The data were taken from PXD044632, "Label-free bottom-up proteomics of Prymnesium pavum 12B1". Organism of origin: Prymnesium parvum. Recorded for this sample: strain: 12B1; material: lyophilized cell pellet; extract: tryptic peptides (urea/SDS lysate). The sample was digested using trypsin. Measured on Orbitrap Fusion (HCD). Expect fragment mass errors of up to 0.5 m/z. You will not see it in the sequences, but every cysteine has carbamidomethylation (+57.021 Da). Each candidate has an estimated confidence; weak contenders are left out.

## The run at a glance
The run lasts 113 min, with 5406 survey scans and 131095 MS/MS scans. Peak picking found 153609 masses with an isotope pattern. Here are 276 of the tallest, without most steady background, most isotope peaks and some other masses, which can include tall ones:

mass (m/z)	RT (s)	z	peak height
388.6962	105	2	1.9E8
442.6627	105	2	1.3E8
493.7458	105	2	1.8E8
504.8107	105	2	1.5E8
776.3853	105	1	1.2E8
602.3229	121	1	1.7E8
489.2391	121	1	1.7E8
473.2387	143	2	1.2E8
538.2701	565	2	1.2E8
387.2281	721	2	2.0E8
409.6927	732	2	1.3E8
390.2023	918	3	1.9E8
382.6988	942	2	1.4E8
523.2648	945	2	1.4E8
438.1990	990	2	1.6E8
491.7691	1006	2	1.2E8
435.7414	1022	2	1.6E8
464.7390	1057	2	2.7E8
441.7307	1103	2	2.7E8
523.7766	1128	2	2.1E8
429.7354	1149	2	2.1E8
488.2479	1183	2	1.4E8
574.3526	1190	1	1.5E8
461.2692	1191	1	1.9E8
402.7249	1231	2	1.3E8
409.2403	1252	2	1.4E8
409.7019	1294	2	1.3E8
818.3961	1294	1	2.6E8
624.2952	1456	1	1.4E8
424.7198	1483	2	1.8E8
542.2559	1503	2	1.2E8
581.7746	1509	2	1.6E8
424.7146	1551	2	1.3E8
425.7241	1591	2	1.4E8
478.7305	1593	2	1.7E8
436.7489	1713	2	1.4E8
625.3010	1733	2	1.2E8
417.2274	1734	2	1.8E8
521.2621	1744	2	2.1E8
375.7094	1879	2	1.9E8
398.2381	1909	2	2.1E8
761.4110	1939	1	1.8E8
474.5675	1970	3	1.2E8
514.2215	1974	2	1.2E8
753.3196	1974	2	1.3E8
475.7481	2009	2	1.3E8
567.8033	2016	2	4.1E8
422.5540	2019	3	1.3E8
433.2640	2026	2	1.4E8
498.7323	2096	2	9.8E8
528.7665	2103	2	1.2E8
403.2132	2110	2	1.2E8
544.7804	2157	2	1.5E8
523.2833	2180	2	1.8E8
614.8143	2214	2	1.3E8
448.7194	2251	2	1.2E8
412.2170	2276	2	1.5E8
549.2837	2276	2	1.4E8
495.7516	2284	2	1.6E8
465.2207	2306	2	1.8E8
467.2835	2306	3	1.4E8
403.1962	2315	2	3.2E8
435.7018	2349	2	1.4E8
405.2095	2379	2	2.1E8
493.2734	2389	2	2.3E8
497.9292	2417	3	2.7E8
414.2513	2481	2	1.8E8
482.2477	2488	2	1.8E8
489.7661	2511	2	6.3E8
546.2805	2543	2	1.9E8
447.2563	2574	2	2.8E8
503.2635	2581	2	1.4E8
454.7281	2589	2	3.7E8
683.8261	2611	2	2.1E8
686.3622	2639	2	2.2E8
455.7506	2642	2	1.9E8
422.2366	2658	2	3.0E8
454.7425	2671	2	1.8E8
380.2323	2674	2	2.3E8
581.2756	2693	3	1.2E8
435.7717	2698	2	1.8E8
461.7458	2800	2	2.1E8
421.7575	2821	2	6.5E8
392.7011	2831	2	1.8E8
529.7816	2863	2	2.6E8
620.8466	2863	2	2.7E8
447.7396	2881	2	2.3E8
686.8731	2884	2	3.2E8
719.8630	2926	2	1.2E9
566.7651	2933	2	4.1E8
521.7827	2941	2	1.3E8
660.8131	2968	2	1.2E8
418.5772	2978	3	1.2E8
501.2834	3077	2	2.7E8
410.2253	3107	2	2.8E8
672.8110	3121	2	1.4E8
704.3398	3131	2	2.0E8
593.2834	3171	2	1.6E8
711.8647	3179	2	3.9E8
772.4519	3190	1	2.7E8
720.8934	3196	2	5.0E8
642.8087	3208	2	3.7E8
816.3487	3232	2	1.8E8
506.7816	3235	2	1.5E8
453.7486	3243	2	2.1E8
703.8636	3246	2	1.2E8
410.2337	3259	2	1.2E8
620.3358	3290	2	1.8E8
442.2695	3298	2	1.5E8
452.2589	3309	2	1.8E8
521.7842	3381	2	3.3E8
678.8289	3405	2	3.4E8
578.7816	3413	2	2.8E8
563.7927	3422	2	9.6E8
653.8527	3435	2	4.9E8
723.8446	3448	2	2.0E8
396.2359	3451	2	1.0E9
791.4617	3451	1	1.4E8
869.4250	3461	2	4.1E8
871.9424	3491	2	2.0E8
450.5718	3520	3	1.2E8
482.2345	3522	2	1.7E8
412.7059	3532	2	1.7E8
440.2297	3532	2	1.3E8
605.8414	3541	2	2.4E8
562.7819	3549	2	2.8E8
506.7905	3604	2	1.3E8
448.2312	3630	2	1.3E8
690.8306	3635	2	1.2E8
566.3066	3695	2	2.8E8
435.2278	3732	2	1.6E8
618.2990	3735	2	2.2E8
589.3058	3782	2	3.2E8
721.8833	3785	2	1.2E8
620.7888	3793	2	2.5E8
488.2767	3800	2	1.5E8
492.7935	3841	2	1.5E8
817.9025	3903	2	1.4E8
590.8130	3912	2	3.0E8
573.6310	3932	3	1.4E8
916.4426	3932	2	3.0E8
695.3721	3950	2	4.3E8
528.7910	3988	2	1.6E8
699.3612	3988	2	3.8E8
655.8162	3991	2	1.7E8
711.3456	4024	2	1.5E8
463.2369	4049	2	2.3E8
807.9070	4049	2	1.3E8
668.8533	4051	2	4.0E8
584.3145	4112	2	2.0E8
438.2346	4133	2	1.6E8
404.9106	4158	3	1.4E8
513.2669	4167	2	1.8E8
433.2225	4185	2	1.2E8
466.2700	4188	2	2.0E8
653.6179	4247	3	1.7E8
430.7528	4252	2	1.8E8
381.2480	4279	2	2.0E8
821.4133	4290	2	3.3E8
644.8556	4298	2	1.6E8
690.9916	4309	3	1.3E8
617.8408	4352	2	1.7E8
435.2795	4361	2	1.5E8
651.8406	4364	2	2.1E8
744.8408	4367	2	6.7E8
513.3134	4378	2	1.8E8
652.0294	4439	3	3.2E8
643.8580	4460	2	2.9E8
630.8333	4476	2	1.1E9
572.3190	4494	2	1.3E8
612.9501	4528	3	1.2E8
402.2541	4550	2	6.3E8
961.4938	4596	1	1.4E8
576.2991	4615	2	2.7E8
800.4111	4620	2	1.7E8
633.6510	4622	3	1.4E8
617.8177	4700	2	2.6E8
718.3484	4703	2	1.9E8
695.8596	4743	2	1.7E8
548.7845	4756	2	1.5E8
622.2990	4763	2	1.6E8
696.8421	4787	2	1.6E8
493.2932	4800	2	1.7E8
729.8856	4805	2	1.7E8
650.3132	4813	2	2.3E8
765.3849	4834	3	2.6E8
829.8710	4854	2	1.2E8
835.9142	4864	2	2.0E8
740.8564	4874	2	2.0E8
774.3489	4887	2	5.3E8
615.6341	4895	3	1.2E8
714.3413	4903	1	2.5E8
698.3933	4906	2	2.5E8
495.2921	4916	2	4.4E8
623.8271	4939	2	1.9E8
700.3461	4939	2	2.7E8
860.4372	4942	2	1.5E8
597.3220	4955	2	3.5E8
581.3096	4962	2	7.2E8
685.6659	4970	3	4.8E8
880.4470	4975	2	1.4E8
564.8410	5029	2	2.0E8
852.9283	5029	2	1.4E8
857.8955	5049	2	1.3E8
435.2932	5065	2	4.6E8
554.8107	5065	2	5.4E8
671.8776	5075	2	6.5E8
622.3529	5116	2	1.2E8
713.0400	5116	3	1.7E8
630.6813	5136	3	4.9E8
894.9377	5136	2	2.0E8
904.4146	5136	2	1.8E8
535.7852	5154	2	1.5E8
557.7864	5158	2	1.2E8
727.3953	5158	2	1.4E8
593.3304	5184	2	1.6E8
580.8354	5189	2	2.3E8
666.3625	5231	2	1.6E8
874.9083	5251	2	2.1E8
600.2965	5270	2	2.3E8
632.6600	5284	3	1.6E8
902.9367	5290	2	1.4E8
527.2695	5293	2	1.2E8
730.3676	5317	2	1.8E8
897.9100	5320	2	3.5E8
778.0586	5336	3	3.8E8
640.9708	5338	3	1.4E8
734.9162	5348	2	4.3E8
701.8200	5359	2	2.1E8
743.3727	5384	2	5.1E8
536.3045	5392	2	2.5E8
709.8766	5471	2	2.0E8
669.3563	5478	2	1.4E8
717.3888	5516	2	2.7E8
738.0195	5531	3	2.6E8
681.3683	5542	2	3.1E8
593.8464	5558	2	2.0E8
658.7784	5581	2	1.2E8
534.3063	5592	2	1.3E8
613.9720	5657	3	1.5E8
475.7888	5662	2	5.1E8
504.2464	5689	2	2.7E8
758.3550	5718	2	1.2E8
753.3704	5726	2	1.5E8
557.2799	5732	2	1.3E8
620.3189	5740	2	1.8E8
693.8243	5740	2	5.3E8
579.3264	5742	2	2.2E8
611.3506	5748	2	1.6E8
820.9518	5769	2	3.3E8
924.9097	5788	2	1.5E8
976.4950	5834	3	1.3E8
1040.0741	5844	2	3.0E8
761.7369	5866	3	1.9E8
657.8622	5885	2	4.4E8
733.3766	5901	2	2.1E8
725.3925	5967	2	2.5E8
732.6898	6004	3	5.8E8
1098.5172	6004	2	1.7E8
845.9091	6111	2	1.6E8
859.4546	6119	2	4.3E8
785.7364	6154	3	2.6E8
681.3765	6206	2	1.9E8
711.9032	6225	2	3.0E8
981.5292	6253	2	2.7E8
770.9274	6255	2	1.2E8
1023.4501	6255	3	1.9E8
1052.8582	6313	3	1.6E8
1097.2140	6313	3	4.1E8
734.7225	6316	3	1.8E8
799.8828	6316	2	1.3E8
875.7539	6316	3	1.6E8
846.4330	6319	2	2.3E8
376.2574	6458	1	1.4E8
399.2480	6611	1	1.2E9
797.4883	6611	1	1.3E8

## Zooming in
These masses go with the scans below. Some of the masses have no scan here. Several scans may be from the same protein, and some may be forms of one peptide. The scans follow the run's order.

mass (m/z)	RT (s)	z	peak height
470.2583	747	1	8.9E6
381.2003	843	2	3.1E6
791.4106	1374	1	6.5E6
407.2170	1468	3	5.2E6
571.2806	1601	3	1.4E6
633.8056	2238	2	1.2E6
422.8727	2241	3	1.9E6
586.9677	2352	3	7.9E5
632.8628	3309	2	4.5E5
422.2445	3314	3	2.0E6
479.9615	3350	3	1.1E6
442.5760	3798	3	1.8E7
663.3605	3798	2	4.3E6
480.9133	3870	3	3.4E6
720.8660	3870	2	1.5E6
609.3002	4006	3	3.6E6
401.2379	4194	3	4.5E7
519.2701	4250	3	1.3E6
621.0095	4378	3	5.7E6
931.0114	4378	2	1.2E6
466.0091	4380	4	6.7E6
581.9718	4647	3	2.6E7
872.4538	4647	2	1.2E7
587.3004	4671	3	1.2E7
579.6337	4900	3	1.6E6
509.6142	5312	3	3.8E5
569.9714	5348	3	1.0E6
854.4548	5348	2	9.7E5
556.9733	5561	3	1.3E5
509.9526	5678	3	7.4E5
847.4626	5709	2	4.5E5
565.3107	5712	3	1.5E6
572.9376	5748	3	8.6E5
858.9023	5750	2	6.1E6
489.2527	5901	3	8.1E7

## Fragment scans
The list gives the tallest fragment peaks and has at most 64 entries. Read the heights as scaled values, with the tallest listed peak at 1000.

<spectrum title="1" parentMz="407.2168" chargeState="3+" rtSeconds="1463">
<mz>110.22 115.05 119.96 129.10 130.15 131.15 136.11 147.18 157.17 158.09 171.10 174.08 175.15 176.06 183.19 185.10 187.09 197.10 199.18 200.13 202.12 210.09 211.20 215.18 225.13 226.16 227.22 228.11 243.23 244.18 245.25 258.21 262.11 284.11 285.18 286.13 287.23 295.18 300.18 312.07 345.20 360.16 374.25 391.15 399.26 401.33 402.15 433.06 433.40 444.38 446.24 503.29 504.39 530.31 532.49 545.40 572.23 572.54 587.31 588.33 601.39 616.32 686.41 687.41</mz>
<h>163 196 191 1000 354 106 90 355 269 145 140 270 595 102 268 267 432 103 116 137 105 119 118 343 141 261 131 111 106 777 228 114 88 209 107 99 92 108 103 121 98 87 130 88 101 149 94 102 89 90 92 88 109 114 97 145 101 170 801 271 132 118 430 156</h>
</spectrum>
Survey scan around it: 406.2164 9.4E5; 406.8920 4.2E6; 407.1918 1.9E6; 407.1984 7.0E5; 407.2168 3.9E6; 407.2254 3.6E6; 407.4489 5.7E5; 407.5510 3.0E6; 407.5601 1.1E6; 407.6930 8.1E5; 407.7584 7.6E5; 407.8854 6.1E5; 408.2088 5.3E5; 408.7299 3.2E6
Assigned peaks: no assignments
Top candidate: unidentified

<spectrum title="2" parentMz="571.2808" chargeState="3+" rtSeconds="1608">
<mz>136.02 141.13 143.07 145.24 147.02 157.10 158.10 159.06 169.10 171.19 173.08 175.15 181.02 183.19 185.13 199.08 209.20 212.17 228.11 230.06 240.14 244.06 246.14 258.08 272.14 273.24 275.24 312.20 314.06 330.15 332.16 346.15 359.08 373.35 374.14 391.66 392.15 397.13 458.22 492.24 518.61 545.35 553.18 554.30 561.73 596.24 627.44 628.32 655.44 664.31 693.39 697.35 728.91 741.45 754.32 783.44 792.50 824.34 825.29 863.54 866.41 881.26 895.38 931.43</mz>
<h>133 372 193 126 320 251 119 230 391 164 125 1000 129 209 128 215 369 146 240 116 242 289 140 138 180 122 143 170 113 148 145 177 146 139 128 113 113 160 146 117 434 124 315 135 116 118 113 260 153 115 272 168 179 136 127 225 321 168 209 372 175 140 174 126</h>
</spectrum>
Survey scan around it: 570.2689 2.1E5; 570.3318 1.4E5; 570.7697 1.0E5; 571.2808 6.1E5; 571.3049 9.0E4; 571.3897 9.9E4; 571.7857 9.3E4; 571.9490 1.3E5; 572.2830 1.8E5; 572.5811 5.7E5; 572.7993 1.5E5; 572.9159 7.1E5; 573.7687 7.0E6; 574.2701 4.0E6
Assigned peaks: y1 = 175.15 | y4 = 492.24 | y6 = 664.31 | y8 = 792.50 | y9 = 863.54 | y15^2+ = 693.39 | y16^2+ = 728.91 | y17^3+ = 518.61 | b2 = 159.06 | b2-18 = 141.13 | a3 = 228.11
Top candidate: SAPAASVGAHAGAATETSR [0.90]

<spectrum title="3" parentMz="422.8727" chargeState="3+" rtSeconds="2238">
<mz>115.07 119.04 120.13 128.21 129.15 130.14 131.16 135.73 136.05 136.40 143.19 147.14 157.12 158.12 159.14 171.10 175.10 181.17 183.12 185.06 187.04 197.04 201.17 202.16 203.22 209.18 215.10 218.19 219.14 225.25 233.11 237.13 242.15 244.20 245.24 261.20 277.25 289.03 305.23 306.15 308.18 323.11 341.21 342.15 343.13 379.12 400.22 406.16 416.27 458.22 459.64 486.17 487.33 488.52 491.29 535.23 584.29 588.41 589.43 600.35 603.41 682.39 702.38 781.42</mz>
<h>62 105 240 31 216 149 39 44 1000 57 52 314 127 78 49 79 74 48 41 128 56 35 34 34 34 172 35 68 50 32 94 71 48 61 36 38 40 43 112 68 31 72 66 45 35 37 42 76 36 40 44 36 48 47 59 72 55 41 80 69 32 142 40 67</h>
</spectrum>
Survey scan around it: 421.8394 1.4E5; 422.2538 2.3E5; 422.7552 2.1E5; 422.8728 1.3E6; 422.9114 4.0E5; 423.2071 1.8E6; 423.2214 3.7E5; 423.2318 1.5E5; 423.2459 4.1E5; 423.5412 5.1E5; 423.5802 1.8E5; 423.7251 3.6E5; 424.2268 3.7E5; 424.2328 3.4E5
Assigned peaks: y1 = 147.14 | y2 = 218.19 | y3 = 305.23 | y4 = 406.16 | y5 = 535.23 | y6 = 682.39 | y7 = 781.42 | b4 = 486.17 | y1-18 = 129.15 | y2-17 = 201.17 | Imm-F = 120.13 | Imm-Y = 136.05
Top candidate: YNAHVFETSAK [0.99]

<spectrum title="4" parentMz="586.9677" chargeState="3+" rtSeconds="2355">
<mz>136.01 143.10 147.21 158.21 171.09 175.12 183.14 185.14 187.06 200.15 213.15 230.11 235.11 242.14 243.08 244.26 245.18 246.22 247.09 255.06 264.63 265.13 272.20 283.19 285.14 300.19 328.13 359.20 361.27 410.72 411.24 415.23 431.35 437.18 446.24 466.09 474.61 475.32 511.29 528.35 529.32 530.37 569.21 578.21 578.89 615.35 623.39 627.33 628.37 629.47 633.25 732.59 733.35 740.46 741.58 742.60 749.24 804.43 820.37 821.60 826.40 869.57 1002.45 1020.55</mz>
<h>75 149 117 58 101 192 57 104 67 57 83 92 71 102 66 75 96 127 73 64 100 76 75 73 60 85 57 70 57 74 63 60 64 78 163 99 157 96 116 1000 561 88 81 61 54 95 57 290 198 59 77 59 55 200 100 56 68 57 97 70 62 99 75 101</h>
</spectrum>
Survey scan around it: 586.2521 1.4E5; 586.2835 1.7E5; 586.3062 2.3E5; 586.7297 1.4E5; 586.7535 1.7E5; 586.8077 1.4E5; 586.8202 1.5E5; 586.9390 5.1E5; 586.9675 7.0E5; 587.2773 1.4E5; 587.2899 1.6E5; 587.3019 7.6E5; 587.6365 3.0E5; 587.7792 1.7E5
Assigned peaks: y1 = 175.12 | y2 = 246.22 | y4 = 431.35 | y5 = 528.35 | y5^2+ = 264.63 | y6 = 627.33 | y7 = 740.46 | b10 = 820.37 | b10^2+ = 410.72 | b11^2+ = 446.24 | b12^2+ = 474.61 | y5-17 = 511.29 | b13-17 = 1002.45 | y7 isotope = 741.58
Top candidate: QPHSGGAGGAAGALVPGQAR [0.99]

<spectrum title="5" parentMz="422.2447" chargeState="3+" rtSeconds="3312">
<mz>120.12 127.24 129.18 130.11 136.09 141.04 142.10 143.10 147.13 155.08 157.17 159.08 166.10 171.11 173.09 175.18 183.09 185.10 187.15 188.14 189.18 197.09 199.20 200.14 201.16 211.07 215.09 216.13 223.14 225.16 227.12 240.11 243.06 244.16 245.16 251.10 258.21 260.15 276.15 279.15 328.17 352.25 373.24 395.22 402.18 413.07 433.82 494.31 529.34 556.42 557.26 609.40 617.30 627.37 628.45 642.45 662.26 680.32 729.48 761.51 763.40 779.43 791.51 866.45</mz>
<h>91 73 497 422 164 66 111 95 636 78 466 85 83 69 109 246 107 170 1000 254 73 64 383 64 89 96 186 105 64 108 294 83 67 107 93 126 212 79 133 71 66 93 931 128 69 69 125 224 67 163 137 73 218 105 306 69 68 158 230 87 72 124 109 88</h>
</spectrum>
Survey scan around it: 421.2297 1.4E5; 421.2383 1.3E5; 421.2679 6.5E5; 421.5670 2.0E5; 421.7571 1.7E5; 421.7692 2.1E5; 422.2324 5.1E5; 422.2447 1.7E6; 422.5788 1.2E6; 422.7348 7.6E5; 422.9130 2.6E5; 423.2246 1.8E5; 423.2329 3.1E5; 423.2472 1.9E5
Assigned peaks: y1 = 147.13 | y2 = 276.15 | y3 = 373.24 | y3^2+ = 187.15 | y5 = 529.34 | y6 = 642.45 | y7 = 729.48 | y8 = 866.45 | y8^2+ = 433.82 | b2 = 185.10 | y1-18 = 129.18 | a2 = 157.17 | a3 = 258.21
Top candidate: LATLHSIGVPEK [0.99]

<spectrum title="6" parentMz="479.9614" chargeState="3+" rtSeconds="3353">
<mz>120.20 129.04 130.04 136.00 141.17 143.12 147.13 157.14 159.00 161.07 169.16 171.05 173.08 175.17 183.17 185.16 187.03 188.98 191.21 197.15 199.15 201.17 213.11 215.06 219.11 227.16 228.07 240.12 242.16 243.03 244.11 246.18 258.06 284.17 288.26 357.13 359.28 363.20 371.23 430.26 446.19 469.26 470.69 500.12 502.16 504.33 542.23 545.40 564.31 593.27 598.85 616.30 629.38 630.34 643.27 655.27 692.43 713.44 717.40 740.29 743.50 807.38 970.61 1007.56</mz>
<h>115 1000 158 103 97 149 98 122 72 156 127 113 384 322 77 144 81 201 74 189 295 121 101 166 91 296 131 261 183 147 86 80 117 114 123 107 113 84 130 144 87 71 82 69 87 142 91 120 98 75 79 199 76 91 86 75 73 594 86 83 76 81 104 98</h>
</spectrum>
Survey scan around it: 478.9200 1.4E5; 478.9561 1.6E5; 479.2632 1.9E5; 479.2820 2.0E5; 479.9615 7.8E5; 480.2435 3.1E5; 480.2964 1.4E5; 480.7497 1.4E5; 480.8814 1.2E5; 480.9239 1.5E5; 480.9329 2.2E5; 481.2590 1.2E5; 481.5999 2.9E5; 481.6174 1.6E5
Assigned peaks: y1 = 175.17 | y2 = 246.18 | y3 = 359.28 | y4 = 430.26 | y5 = 545.40 | y6 = 616.30 | y7 = 713.44 | y7^2+ = 357.13 | y9 = 970.61 | y10^2+ = 542.23 | y11^2+ = 598.85 | y12^2+ = 655.27 | b2 = 242.16 | b6^2+ = 363.20 | y1-18 = 157.14
Top candidate: KLLLEKPADALAR [0.99]

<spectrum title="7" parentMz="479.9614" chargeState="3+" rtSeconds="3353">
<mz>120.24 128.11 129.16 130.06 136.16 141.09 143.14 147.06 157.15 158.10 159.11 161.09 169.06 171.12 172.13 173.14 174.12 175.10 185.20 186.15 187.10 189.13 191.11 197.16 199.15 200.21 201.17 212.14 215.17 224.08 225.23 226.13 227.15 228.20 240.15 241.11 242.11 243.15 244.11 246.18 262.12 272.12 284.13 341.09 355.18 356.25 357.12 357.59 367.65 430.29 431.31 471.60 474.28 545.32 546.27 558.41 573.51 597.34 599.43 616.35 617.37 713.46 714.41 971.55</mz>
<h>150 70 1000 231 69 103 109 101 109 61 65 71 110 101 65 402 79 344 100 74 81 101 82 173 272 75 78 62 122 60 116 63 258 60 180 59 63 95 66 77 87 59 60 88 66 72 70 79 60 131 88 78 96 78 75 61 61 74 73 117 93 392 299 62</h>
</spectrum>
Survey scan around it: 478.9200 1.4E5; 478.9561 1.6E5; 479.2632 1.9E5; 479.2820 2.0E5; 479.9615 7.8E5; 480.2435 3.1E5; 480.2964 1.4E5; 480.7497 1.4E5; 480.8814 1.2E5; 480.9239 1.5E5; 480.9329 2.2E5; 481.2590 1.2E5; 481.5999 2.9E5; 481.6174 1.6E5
The same precursor as scan 6 and at about the same time. Recurring here: that scan's b2, y1, y2, y4, y5, y6 and y7.
Assigned peaks: y1 = 175.10 | y2 = 246.18 | y4 = 430.29 | y5 = 545.32 | y6 = 616.35 | y7 = 713.46 | b2 = 242.11 | b3 = 355.18 | b5 = 597.34 | y1-18 = 157.15 | b2-17 = 225.23 | parent-18^3+ = 474.28
Top candidate: KLLLEKPADALAR [0.99]

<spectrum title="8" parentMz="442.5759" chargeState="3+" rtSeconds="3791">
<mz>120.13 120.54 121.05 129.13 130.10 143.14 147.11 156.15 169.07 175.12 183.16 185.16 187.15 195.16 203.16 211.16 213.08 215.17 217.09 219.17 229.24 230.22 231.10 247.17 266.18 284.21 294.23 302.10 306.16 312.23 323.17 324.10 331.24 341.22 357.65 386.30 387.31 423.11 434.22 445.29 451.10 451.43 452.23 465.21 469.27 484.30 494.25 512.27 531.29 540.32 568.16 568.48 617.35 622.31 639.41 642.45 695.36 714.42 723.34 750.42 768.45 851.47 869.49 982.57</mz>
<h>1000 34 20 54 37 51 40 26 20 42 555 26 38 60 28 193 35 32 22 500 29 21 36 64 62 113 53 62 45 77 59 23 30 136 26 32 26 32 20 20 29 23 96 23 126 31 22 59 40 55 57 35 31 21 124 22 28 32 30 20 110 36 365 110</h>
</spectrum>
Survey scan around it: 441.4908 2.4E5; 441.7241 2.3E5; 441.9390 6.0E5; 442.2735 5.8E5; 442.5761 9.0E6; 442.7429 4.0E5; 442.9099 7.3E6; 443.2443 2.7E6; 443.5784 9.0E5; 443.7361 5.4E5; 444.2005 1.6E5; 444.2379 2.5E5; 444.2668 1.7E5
Assigned peaks: y1 = 147.11 | y2 = 284.21 | y3 = 341.22 | y4 = 469.27 | y5 = 568.48 | y6 = 639.41 | y7 = 768.45 | y8 = 869.49 | y9 = 982.57 | b2 = 247.17 | y1-18 = 129.13 | y2-18 = 266.18 | y3-18 = 323.17 | y4-17 = 452.23 | y7-18 = 750.42 | a2 = 219.17 | Imm-F = 120.13
Top candidate: VFPLTEAVQGHK [0.99]

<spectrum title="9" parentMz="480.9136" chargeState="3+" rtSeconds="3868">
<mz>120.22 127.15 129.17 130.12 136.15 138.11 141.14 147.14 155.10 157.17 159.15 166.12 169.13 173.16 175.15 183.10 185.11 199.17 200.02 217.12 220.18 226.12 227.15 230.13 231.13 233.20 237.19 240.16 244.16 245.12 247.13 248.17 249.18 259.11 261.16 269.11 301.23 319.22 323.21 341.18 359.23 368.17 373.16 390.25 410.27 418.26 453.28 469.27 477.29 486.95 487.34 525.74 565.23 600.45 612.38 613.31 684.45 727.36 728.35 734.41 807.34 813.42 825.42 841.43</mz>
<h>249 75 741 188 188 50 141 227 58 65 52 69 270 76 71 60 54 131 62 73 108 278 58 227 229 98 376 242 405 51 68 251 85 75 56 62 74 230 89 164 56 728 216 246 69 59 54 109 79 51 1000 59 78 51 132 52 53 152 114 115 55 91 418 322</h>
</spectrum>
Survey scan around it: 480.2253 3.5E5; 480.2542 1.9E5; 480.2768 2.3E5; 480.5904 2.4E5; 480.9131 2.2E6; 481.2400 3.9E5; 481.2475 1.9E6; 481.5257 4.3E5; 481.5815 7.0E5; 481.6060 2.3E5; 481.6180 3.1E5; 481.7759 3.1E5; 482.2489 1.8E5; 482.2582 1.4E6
Assigned peaks: y1 = 147.14 | y2 = 248.17 | y3 = 319.22 | y4 = 390.25 | y5 = 487.34 | y5^2+ = 244.16 | y6 = 600.45 | b2 = 237.19 | b3 = 368.17 | b5 = 612.38 | b6 = 727.36 | b7 = 841.43 | y1-18 = 129.17 | y2-18 = 230.13 | y2-17 = 231.13 | y4-17 = 373.16 | a4 = 453.28 | b5 isotope = 613.31
Top candidate: VHMIMDNLPAATK [0.99]

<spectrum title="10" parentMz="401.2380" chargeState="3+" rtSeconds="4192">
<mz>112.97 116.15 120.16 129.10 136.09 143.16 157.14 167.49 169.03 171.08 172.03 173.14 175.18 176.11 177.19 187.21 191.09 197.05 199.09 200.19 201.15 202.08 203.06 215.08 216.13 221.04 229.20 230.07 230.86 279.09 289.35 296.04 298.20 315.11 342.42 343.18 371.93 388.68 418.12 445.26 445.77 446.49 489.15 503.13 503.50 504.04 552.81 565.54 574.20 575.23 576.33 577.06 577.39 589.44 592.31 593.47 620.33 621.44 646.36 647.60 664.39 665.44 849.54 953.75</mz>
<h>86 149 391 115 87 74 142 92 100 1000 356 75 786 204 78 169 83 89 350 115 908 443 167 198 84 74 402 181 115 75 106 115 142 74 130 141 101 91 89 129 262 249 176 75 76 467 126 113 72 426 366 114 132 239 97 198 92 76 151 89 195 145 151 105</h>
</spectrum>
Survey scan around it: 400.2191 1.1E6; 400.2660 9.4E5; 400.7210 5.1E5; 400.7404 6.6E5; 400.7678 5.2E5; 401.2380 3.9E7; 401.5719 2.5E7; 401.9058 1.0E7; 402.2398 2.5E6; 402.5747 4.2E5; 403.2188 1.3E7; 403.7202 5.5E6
Assigned peaks: no assignments
Top candidate: no peptide assigned

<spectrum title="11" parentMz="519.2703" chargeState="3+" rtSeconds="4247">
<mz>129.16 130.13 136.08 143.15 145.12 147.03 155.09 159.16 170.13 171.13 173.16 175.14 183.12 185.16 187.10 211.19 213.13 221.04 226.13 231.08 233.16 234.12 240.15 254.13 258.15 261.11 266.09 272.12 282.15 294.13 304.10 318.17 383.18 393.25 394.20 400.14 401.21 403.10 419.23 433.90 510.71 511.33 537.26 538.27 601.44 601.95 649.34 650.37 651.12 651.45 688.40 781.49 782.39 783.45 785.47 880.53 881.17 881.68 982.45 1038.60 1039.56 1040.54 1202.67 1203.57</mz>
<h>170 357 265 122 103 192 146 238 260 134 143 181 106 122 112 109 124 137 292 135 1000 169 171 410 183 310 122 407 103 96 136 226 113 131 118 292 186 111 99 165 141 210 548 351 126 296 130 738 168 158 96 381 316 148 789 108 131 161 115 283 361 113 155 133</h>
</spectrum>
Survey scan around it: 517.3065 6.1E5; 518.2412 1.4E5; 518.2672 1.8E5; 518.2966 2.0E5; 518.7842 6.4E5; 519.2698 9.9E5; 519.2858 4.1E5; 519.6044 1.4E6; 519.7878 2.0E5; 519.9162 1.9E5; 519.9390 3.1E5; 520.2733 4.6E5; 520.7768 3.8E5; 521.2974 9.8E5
Assigned peaks: y1 = 175.14 | y2 = 272.12 | y3 = 400.14 | y4 = 537.26 | y5 = 650.37 | y6 = 781.49 | y7 = 880.53 | y9 = 1038.60 | y10^2+ = 601.44 | y11^3+ = 433.90 | b2 = 145.12 | b3 = 258.15 | y2-18 = 254.13 | y3-17 = 383.18 | b3-18 = 240.15 | Imm-Y = 136.08
Top candidate: SGLPYGTVMLHQPR [0.99]

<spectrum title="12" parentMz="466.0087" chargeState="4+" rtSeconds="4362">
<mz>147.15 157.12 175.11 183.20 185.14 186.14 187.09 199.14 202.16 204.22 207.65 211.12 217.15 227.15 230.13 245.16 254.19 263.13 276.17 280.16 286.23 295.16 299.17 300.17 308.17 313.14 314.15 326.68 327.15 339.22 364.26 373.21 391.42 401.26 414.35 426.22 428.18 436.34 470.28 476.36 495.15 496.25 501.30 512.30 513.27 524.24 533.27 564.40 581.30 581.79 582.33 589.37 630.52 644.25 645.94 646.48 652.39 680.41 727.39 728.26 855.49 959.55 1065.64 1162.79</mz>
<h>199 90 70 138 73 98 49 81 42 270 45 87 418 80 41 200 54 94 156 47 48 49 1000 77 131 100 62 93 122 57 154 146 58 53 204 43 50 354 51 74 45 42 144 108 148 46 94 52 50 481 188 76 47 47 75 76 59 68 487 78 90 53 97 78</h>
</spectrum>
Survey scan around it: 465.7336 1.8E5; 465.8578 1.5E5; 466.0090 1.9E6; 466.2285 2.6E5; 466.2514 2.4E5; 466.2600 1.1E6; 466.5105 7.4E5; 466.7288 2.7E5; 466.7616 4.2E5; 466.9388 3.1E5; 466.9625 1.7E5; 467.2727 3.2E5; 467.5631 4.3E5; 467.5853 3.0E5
Assigned peaks: y1 = 147.15 | y2 = 204.22 | y4 = 414.35 | y4^2+ = 207.65 | y5 = 501.30 | y7 = 727.39 | y7^2+ = 364.26 | y8 = 855.49 | y8^2+ = 428.18 | y10 = 1065.64 | y10^2+ = 533.27 | y11 = 1162.79 | y11^2+ = 581.79 | y12^2+ = 645.94 | y14^3+ = 512.30 | b2 = 327.15 | y2-18 = 186.14 | a2 or y3-18 = 299.17 | y7 isotope = 728.26
Top candidate: YYPFKPPIKPESPLGK [0.99]

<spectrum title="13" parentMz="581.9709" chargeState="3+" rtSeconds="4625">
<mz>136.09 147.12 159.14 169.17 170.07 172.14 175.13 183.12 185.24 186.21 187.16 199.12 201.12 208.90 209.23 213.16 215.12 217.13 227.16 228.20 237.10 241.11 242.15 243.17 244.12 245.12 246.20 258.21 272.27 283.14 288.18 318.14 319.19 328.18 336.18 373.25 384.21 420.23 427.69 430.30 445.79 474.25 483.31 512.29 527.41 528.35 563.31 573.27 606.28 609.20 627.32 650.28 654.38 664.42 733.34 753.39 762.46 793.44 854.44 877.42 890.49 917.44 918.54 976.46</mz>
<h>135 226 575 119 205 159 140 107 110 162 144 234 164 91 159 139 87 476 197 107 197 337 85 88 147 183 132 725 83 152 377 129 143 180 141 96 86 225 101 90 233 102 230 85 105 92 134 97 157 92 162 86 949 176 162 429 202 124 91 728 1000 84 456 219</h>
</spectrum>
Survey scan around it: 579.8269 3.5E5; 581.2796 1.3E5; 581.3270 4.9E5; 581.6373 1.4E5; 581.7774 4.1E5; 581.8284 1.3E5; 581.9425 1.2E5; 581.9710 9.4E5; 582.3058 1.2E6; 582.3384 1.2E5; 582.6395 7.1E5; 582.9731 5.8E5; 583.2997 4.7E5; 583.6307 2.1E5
Assigned peaks: y1 = 147.12 | y2 = 246.20 | y4^2+ = 217.13 | y5 = 563.31 | y6 = 664.42 | y7 = 793.44 | y8 = 890.49 | y8^2+ = 445.79 | b2 = 237.10 | b3 = 336.18 | b4 = 483.31 | b6 = 654.38 | b7 = 753.39 | b8 = 854.44 | b8^2+ = 427.69 | a2 = 209.23 | a5 = 512.29
Top candidate: HVVFGNVTPETMSVVK [0.99]

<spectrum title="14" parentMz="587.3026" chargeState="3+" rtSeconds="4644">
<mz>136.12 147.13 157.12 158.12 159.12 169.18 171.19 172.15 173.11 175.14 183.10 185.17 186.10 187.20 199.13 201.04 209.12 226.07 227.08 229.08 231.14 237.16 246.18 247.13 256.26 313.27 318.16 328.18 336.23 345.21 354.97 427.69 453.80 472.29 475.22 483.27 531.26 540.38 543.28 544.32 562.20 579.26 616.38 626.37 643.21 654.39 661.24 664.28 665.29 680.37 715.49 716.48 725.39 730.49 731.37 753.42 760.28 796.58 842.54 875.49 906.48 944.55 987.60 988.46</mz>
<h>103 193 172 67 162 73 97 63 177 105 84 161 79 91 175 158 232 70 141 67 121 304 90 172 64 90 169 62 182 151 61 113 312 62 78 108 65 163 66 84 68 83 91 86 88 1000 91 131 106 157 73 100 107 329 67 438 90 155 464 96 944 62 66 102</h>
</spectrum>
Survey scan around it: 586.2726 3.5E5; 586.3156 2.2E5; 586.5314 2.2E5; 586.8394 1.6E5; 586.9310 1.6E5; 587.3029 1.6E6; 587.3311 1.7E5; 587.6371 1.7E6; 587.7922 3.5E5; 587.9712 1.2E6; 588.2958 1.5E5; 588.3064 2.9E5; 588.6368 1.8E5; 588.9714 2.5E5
Relative to scan 13, this peptide measures about 16.00 Da heavier. Shared peaks include scan 13's b2, b3, b4, b6, b7, b8^2+, y1 and y2. Shifted by that mass, divided by the ion's charge: scan 13's y5 to 579.26, y6 to 680.37, y8 to 906.48, y8^2+ to 453.80.
Assigned peaks: y1 = 147.13 | y2 = 246.18 | y3 = 345.21 | y3^2+ = 173.11 | y5 = 579.26 | y6 = 680.37 | y8 = 906.48 | y8^2+ = 453.80 | b2 = 237.16 | b3 = 336.23 | b4 = 483.27 | b5 = 540.38 | b6 = 654.39 | b7 = 753.42 | b8^2+ = 427.69 | y2-17 = 229.08 | b3-18 = 318.16 | a2 = 209.12 | a6 = 626.37 | a7 = 725.39
Top candidate: HVVFGNVTPETM[Oxidation]SVVK [0.99]

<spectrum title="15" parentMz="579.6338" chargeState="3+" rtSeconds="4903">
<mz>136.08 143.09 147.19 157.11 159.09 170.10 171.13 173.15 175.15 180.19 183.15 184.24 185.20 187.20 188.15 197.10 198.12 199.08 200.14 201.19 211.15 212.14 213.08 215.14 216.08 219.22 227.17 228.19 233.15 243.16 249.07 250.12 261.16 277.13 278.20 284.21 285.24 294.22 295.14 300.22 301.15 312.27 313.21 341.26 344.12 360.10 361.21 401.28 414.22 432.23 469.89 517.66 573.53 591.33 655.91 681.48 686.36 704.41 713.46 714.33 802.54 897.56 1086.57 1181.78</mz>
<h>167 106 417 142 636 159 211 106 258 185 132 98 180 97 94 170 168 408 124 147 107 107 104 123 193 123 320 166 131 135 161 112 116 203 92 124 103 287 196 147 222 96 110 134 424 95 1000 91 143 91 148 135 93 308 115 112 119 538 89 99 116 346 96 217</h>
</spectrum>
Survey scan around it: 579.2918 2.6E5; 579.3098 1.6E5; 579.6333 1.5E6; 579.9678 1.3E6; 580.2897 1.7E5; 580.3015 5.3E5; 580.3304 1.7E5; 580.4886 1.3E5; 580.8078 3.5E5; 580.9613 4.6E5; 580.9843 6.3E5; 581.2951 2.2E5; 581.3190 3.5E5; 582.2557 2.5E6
Assigned peaks: y1 = 147.19 | y2 = 294.22 | y5 = 591.33 | y10 = 1181.78 | y11^2+ = 655.91 | y12^2+ = 704.41 | b2 = 216.08 | y2-17 = 277.13 | b2-17 = 199.08 | b13-18^2+ = 713.46
Top candidate: QSNPEFSSLRPSIFK [0.99]

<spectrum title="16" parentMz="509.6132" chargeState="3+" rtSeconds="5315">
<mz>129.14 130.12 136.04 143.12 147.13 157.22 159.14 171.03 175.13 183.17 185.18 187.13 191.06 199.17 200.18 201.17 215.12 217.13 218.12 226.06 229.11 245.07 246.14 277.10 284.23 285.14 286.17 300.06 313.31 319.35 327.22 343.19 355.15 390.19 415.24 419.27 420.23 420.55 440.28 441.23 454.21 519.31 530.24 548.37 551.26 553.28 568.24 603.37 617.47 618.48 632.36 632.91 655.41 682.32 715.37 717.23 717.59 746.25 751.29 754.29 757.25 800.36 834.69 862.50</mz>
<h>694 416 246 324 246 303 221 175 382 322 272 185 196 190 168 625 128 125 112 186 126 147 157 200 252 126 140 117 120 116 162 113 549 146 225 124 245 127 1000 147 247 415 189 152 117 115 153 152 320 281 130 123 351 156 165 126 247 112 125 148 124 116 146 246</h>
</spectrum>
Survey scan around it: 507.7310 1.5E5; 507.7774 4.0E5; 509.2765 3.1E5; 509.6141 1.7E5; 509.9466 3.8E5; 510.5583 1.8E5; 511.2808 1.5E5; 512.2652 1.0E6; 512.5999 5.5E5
Assigned peaks: y1 = 175.13 | y2 = 246.14 | y3 = 343.19 | y4 = 440.28 | y5 = 568.24 | y6 = 655.41 | b2 = 143.12 | b4 = 419.27 | b6 = 603.37 | y1-18 = 157.22 | y2-17 = 229.11 | y4 isotope = 441.23
Top candidate: AAFELAAVVSQPPAR [0.99]

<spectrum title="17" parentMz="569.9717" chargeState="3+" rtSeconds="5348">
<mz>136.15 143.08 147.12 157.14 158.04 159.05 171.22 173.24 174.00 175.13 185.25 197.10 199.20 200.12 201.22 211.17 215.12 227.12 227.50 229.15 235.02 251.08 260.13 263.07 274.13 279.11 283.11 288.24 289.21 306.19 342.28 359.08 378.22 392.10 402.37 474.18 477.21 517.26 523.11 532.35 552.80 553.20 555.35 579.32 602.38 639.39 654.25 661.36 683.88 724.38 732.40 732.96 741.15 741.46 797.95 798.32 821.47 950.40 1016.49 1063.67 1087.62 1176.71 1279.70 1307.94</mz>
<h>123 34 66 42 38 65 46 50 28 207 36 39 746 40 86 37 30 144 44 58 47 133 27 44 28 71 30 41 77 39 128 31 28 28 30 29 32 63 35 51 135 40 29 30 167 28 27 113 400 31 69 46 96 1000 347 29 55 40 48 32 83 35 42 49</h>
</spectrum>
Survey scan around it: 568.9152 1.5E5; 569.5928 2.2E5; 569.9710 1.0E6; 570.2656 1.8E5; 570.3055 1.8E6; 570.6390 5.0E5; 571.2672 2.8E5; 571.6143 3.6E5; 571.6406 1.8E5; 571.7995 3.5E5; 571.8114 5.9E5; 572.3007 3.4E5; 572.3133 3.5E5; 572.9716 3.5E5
Assigned peaks: y1 = 175.13 | y2 = 306.19 | y4 = 532.35 | y5 = 661.36 | y8^2+ = 517.26 | y9^2+ = 552.80 | y10^2+ = 602.38 | y11^2+ = 683.88 | y12^2+ = 741.46 | y13^2+ = 797.95 | b2 = 227.12 | b3 = 342.28 | b10 = 1176.71 | y1-18 = 157.14 | y2-18 = 288.24 | y2-17 = 289.21 | y8-17 = 1016.49 | y9-17 = 1087.62 | a2 = 199.20 | Imm-Y = 136.15
Top candidate: LLDYVATRDELLMR [0.99]

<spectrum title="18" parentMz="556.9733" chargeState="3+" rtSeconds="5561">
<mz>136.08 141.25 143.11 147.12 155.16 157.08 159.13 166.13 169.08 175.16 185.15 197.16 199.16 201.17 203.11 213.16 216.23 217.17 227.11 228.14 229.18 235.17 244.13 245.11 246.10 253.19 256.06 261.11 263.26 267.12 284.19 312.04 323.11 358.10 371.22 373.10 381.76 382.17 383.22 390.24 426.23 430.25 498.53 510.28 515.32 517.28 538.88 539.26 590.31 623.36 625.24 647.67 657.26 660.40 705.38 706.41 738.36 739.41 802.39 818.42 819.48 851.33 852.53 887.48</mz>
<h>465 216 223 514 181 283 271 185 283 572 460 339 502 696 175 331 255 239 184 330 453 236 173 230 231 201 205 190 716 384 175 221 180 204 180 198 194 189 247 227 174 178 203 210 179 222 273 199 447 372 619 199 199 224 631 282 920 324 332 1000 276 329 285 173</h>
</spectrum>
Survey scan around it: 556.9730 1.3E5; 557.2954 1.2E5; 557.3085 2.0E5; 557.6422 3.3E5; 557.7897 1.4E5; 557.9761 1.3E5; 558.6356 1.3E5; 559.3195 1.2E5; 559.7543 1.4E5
Assigned peaks: y1 = 147.12 | y2 = 246.10 | y4 = 390.24 | y6 = 590.31 | y7 = 705.38 | y8 = 818.42 | b2 = 229.18 | b6 = 625.24 | b7 = 738.36 | a2 = 201.17 | b8^2+ or a4 = 426.23 | y7 isotope = 706.41 | b7 isotope = 739.41 | y8 isotope = 819.48
Top candidate: DLKPGNLLLDAEGSVK [0.99]

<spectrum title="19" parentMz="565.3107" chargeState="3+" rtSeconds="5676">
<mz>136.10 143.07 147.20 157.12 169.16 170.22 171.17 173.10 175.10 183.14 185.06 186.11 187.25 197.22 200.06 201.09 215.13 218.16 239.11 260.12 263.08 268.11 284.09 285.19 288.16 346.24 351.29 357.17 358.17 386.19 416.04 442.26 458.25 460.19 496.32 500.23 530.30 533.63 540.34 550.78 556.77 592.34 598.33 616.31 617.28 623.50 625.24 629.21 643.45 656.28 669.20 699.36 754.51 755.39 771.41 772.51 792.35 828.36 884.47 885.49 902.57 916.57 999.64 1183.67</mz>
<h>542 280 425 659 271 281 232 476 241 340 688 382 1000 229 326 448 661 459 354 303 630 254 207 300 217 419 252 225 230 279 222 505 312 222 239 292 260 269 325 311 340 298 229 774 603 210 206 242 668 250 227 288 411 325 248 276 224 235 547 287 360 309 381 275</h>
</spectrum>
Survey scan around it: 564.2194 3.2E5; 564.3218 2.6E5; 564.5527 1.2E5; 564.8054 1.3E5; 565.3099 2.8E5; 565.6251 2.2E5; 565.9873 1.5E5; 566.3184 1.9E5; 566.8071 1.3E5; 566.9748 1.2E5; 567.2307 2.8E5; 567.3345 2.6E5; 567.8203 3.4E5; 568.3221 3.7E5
Assigned peaks: y1 = 147.20 | y2 = 218.16 | y4 = 346.24 | y7 = 643.45 | y8 = 771.41 | y9 = 884.47 | b2 = 239.11 | b3 = 386.19 | b5 = 616.31 | b6^2+ = 357.17 | b5-18 = 598.33 | b7-18 = 792.35 | a3 = 358.17 | y9 isotope = 885.49
Top candidate: THFETPPIQALLGAAK [0.90]; alternatively QLRAEVLLAGDYAFK [0.05]
Another sequence also explains some of the peaks.

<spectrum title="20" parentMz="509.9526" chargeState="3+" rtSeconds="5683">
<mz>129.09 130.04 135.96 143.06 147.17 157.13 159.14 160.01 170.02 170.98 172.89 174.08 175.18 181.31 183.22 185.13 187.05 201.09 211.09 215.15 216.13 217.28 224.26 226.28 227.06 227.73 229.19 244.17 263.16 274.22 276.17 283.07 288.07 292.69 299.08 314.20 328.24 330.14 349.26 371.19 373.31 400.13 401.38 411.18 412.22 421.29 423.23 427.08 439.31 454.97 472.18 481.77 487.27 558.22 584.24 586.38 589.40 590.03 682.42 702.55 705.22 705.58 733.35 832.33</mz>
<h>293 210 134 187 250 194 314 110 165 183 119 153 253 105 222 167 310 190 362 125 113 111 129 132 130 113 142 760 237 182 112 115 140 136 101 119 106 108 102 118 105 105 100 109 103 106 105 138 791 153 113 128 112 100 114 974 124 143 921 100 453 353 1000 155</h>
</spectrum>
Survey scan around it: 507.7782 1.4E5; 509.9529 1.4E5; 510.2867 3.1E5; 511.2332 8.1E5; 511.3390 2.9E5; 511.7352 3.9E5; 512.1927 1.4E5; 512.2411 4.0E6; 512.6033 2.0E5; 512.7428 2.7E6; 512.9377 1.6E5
Assigned peaks: y1 = 147.17 | y2 = 244.17 | y6 = 682.42 | b3 = 371.19 | b5 = 586.38 | b6 = 733.35 | a1 or y1-18 = 129.09
Top candidate: RVDTNFLPLLDPK [0.99]

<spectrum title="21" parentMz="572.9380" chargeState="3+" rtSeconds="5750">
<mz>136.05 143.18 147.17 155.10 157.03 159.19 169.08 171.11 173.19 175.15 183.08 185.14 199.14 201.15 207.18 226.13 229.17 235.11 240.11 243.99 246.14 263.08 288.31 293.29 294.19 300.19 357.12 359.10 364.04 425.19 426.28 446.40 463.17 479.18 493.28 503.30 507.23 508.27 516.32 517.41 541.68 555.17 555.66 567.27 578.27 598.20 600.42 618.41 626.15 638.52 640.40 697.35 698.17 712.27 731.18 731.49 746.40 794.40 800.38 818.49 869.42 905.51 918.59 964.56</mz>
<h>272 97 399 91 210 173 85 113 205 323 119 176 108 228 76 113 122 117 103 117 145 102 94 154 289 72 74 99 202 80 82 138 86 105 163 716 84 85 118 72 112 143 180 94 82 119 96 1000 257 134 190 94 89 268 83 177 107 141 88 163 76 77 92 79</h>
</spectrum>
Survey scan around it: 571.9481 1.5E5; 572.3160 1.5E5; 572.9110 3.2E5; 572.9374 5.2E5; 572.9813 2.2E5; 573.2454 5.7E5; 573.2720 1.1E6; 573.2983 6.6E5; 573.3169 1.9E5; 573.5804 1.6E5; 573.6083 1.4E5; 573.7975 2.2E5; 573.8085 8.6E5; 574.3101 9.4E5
Assigned peaks: y1 = 175.15 | y2 = 246.14 | y3 = 359.10 | y4 = 446.40 | y5 = 503.30 | y6 = 618.41 | y7 = 731.49 | y8 = 818.49 | y9 = 905.51 | b2 = 263.08 | b3 = 426.28 | b4 = 555.17 | b5 = 626.15 | y2-17 = 229.17 | b7-18 = 794.40 | a2 = 235.11 | parent-18^3+ = 567.27 | Imm-Y = 136.05
Top candidate: FDYEAVSSSLDGSLAR [0.99]

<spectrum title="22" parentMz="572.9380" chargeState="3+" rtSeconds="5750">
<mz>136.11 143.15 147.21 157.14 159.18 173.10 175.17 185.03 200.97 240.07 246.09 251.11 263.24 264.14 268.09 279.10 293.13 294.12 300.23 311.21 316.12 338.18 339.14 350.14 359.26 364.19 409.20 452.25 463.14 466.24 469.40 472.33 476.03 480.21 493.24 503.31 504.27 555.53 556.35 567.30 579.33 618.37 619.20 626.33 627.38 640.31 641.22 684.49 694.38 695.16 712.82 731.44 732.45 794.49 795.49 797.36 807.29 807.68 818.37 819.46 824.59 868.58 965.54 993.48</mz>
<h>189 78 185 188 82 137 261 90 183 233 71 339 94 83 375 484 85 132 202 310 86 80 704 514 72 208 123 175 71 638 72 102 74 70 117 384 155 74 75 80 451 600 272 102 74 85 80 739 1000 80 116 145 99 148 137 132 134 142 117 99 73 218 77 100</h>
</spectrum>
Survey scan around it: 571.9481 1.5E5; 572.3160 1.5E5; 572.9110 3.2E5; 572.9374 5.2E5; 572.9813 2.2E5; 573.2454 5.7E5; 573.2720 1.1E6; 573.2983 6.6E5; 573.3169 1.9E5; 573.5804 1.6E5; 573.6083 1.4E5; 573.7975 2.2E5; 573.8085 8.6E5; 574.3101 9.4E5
The same precursor as scan 21 and at about the same time. The peaks in common include scan 21's b5, y1, y2, y3, y5, y6, y7 and y8.
Assigned peaks: y1 = 175.17 | y2 = 246.09 | y3 = 359.26 | y5 = 503.31 | y6 = 618.37 | y7 = 731.44 | y8 = 818.37 | b2 = 263.24 | b5 = 626.33 | y1-18 = 157.14 | parent-18^3+ = 567.30 | Imm-Y = 136.11 | y5 isotope = 504.27 | y6 isotope = 619.20
Top candidate: FDYEAVSSSLDGSLAR [0.90]

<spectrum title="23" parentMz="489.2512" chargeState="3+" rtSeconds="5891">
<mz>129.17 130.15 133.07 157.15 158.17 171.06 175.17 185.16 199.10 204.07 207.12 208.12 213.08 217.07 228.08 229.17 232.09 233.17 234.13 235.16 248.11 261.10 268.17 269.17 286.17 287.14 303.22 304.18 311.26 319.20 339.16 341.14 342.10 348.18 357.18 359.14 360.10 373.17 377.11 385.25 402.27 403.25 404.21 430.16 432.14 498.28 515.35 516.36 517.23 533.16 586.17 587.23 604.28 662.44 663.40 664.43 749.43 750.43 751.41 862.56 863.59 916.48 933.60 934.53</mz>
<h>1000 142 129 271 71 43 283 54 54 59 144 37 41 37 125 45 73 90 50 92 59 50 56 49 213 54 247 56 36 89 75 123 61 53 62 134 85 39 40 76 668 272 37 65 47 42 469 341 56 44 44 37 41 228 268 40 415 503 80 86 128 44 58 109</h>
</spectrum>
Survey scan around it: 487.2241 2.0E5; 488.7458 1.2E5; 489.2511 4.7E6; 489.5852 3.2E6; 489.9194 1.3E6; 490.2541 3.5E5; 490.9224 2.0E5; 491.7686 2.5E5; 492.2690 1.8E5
Assigned peaks: no assignments
Top candidate: none found

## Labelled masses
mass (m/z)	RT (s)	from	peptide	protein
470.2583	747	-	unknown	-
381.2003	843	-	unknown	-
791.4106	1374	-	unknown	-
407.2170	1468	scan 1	unknown	-
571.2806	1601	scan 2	SAPAASVGAHAGAATETSR	RNA cytidine acetyltransferase (A0AB34JV11)
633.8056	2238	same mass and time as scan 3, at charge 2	YNAHVFETSAK	Uncharacterized protein (A0AB34J5U9)
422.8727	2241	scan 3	YNAHVFETSAK	Uncharacterized protein (A0AB34J5U9)
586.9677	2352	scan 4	QPHSGGAGGAAGALVPGQAR	Thioredoxin domain-containing protein (A0AB34JDV6)
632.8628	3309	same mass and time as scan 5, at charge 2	LATLHSIGVPEK	Cilia- and flagella-associated protein 45 (A0AB34IJ60)
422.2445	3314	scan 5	LATLHSIGVPEK	Cilia- and flagella-associated protein 45 (A0AB34IJ60)
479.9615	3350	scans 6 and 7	KLLLEKPADALAR	Uncharacterized protein (A0AB34IJP6)
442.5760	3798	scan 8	VFPLTEAVQGHK	Enoyl reductase (ER) domain-containing protein (A0AB34IGV4)
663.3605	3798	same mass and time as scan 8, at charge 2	VFPLTEAVQGHK	Enoyl reductase (ER) domain-containing protein (A0AB34IGV4)
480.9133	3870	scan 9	VHMIMDNLPAATK	Transmembrane 9 superfamily member (A0AB34K1I3)
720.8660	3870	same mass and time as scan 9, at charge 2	VHMIMDNLPAATK	Transmembrane 9 superfamily member (A0AB34K1I3)
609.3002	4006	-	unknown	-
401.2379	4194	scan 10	unknown	-
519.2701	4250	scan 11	SGLPYGTVMLHQPR	ATP-dependent Clp protease proteolytic subunit (A0AB34JR81)
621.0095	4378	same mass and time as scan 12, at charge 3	YYPFKPPIKPESPLGK	Enoyl reductase (ER) domain-containing protein (A0AB34IGV4)
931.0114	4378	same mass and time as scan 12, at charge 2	YYPFKPPIKPESPLGK	Enoyl reductase (ER) domain-containing protein (A0AB34IGV4)
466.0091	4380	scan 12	YYPFKPPIKPESPLGK	Enoyl reductase (ER) domain-containing protein (A0AB34IGV4)
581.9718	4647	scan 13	HVVFGNVTPETMSVVK	Peptidyl-prolyl cis-trans isomerase (A0AB34JIL1)
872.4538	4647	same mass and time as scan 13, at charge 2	HVVFGNVTPETMSVVK	Peptidyl-prolyl cis-trans isomerase (A0AB34JIL1)
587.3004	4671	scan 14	HVVFGNVTPETM[Oxidation]SVVK	Peptidyl-prolyl cis-trans isomerase (A0AB34JIL1)
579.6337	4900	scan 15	QSNPEFSSLRPSIFK	Uncharacterized protein (A0AB34JPV1)
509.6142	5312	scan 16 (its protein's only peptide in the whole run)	AAFELAAVVSQPPAR	Methionyl-tRNA formyltransferase, mitochondrial (A0AB34IQ40) (rests on one peptide)
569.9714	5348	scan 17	LLDYVATRDELLMR	Enoyl reductase (ER) domain-containing protein (A0AB34IGV4)
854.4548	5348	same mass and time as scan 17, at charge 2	LLDYVATRDELLMR	Enoyl reductase (ER) domain-containing protein (A0AB34IGV4)
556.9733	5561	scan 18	DLKPGNLLLDAEGSVK	[RNA-polymerase]-subunit kinase (A0AB34IDQ9)
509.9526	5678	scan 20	RVDTNFLPLLDPK	Uncharacterized protein (A0AB34J7G5)
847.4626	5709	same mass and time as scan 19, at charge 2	THFETPPIQALLGAAK	Adenosine kinase (A0AB34JEE0)
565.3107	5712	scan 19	THFETPPIQALLGAAK	Adenosine kinase (A0AB34JEE0)
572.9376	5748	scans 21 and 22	FDYEAVSSSLDGSLAR	NADP-dependent oxidoreductase domain-containing protein (A0AB34IE80)
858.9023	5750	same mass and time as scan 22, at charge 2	FDYEAVSSSLDGSLAR	NADP-dependent oxidoreductase domain-containing protein (A0AB34IE80)
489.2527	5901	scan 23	unknown	-

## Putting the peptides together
- Scans 8, 12 and 17: 3 peptides of Enoyl reductase (ER) domain-containing protein (AB1Y20_014474, A0AB34IGV4). These scans cover residues 246-261, 575-588 and 608-619 of its 634 residues.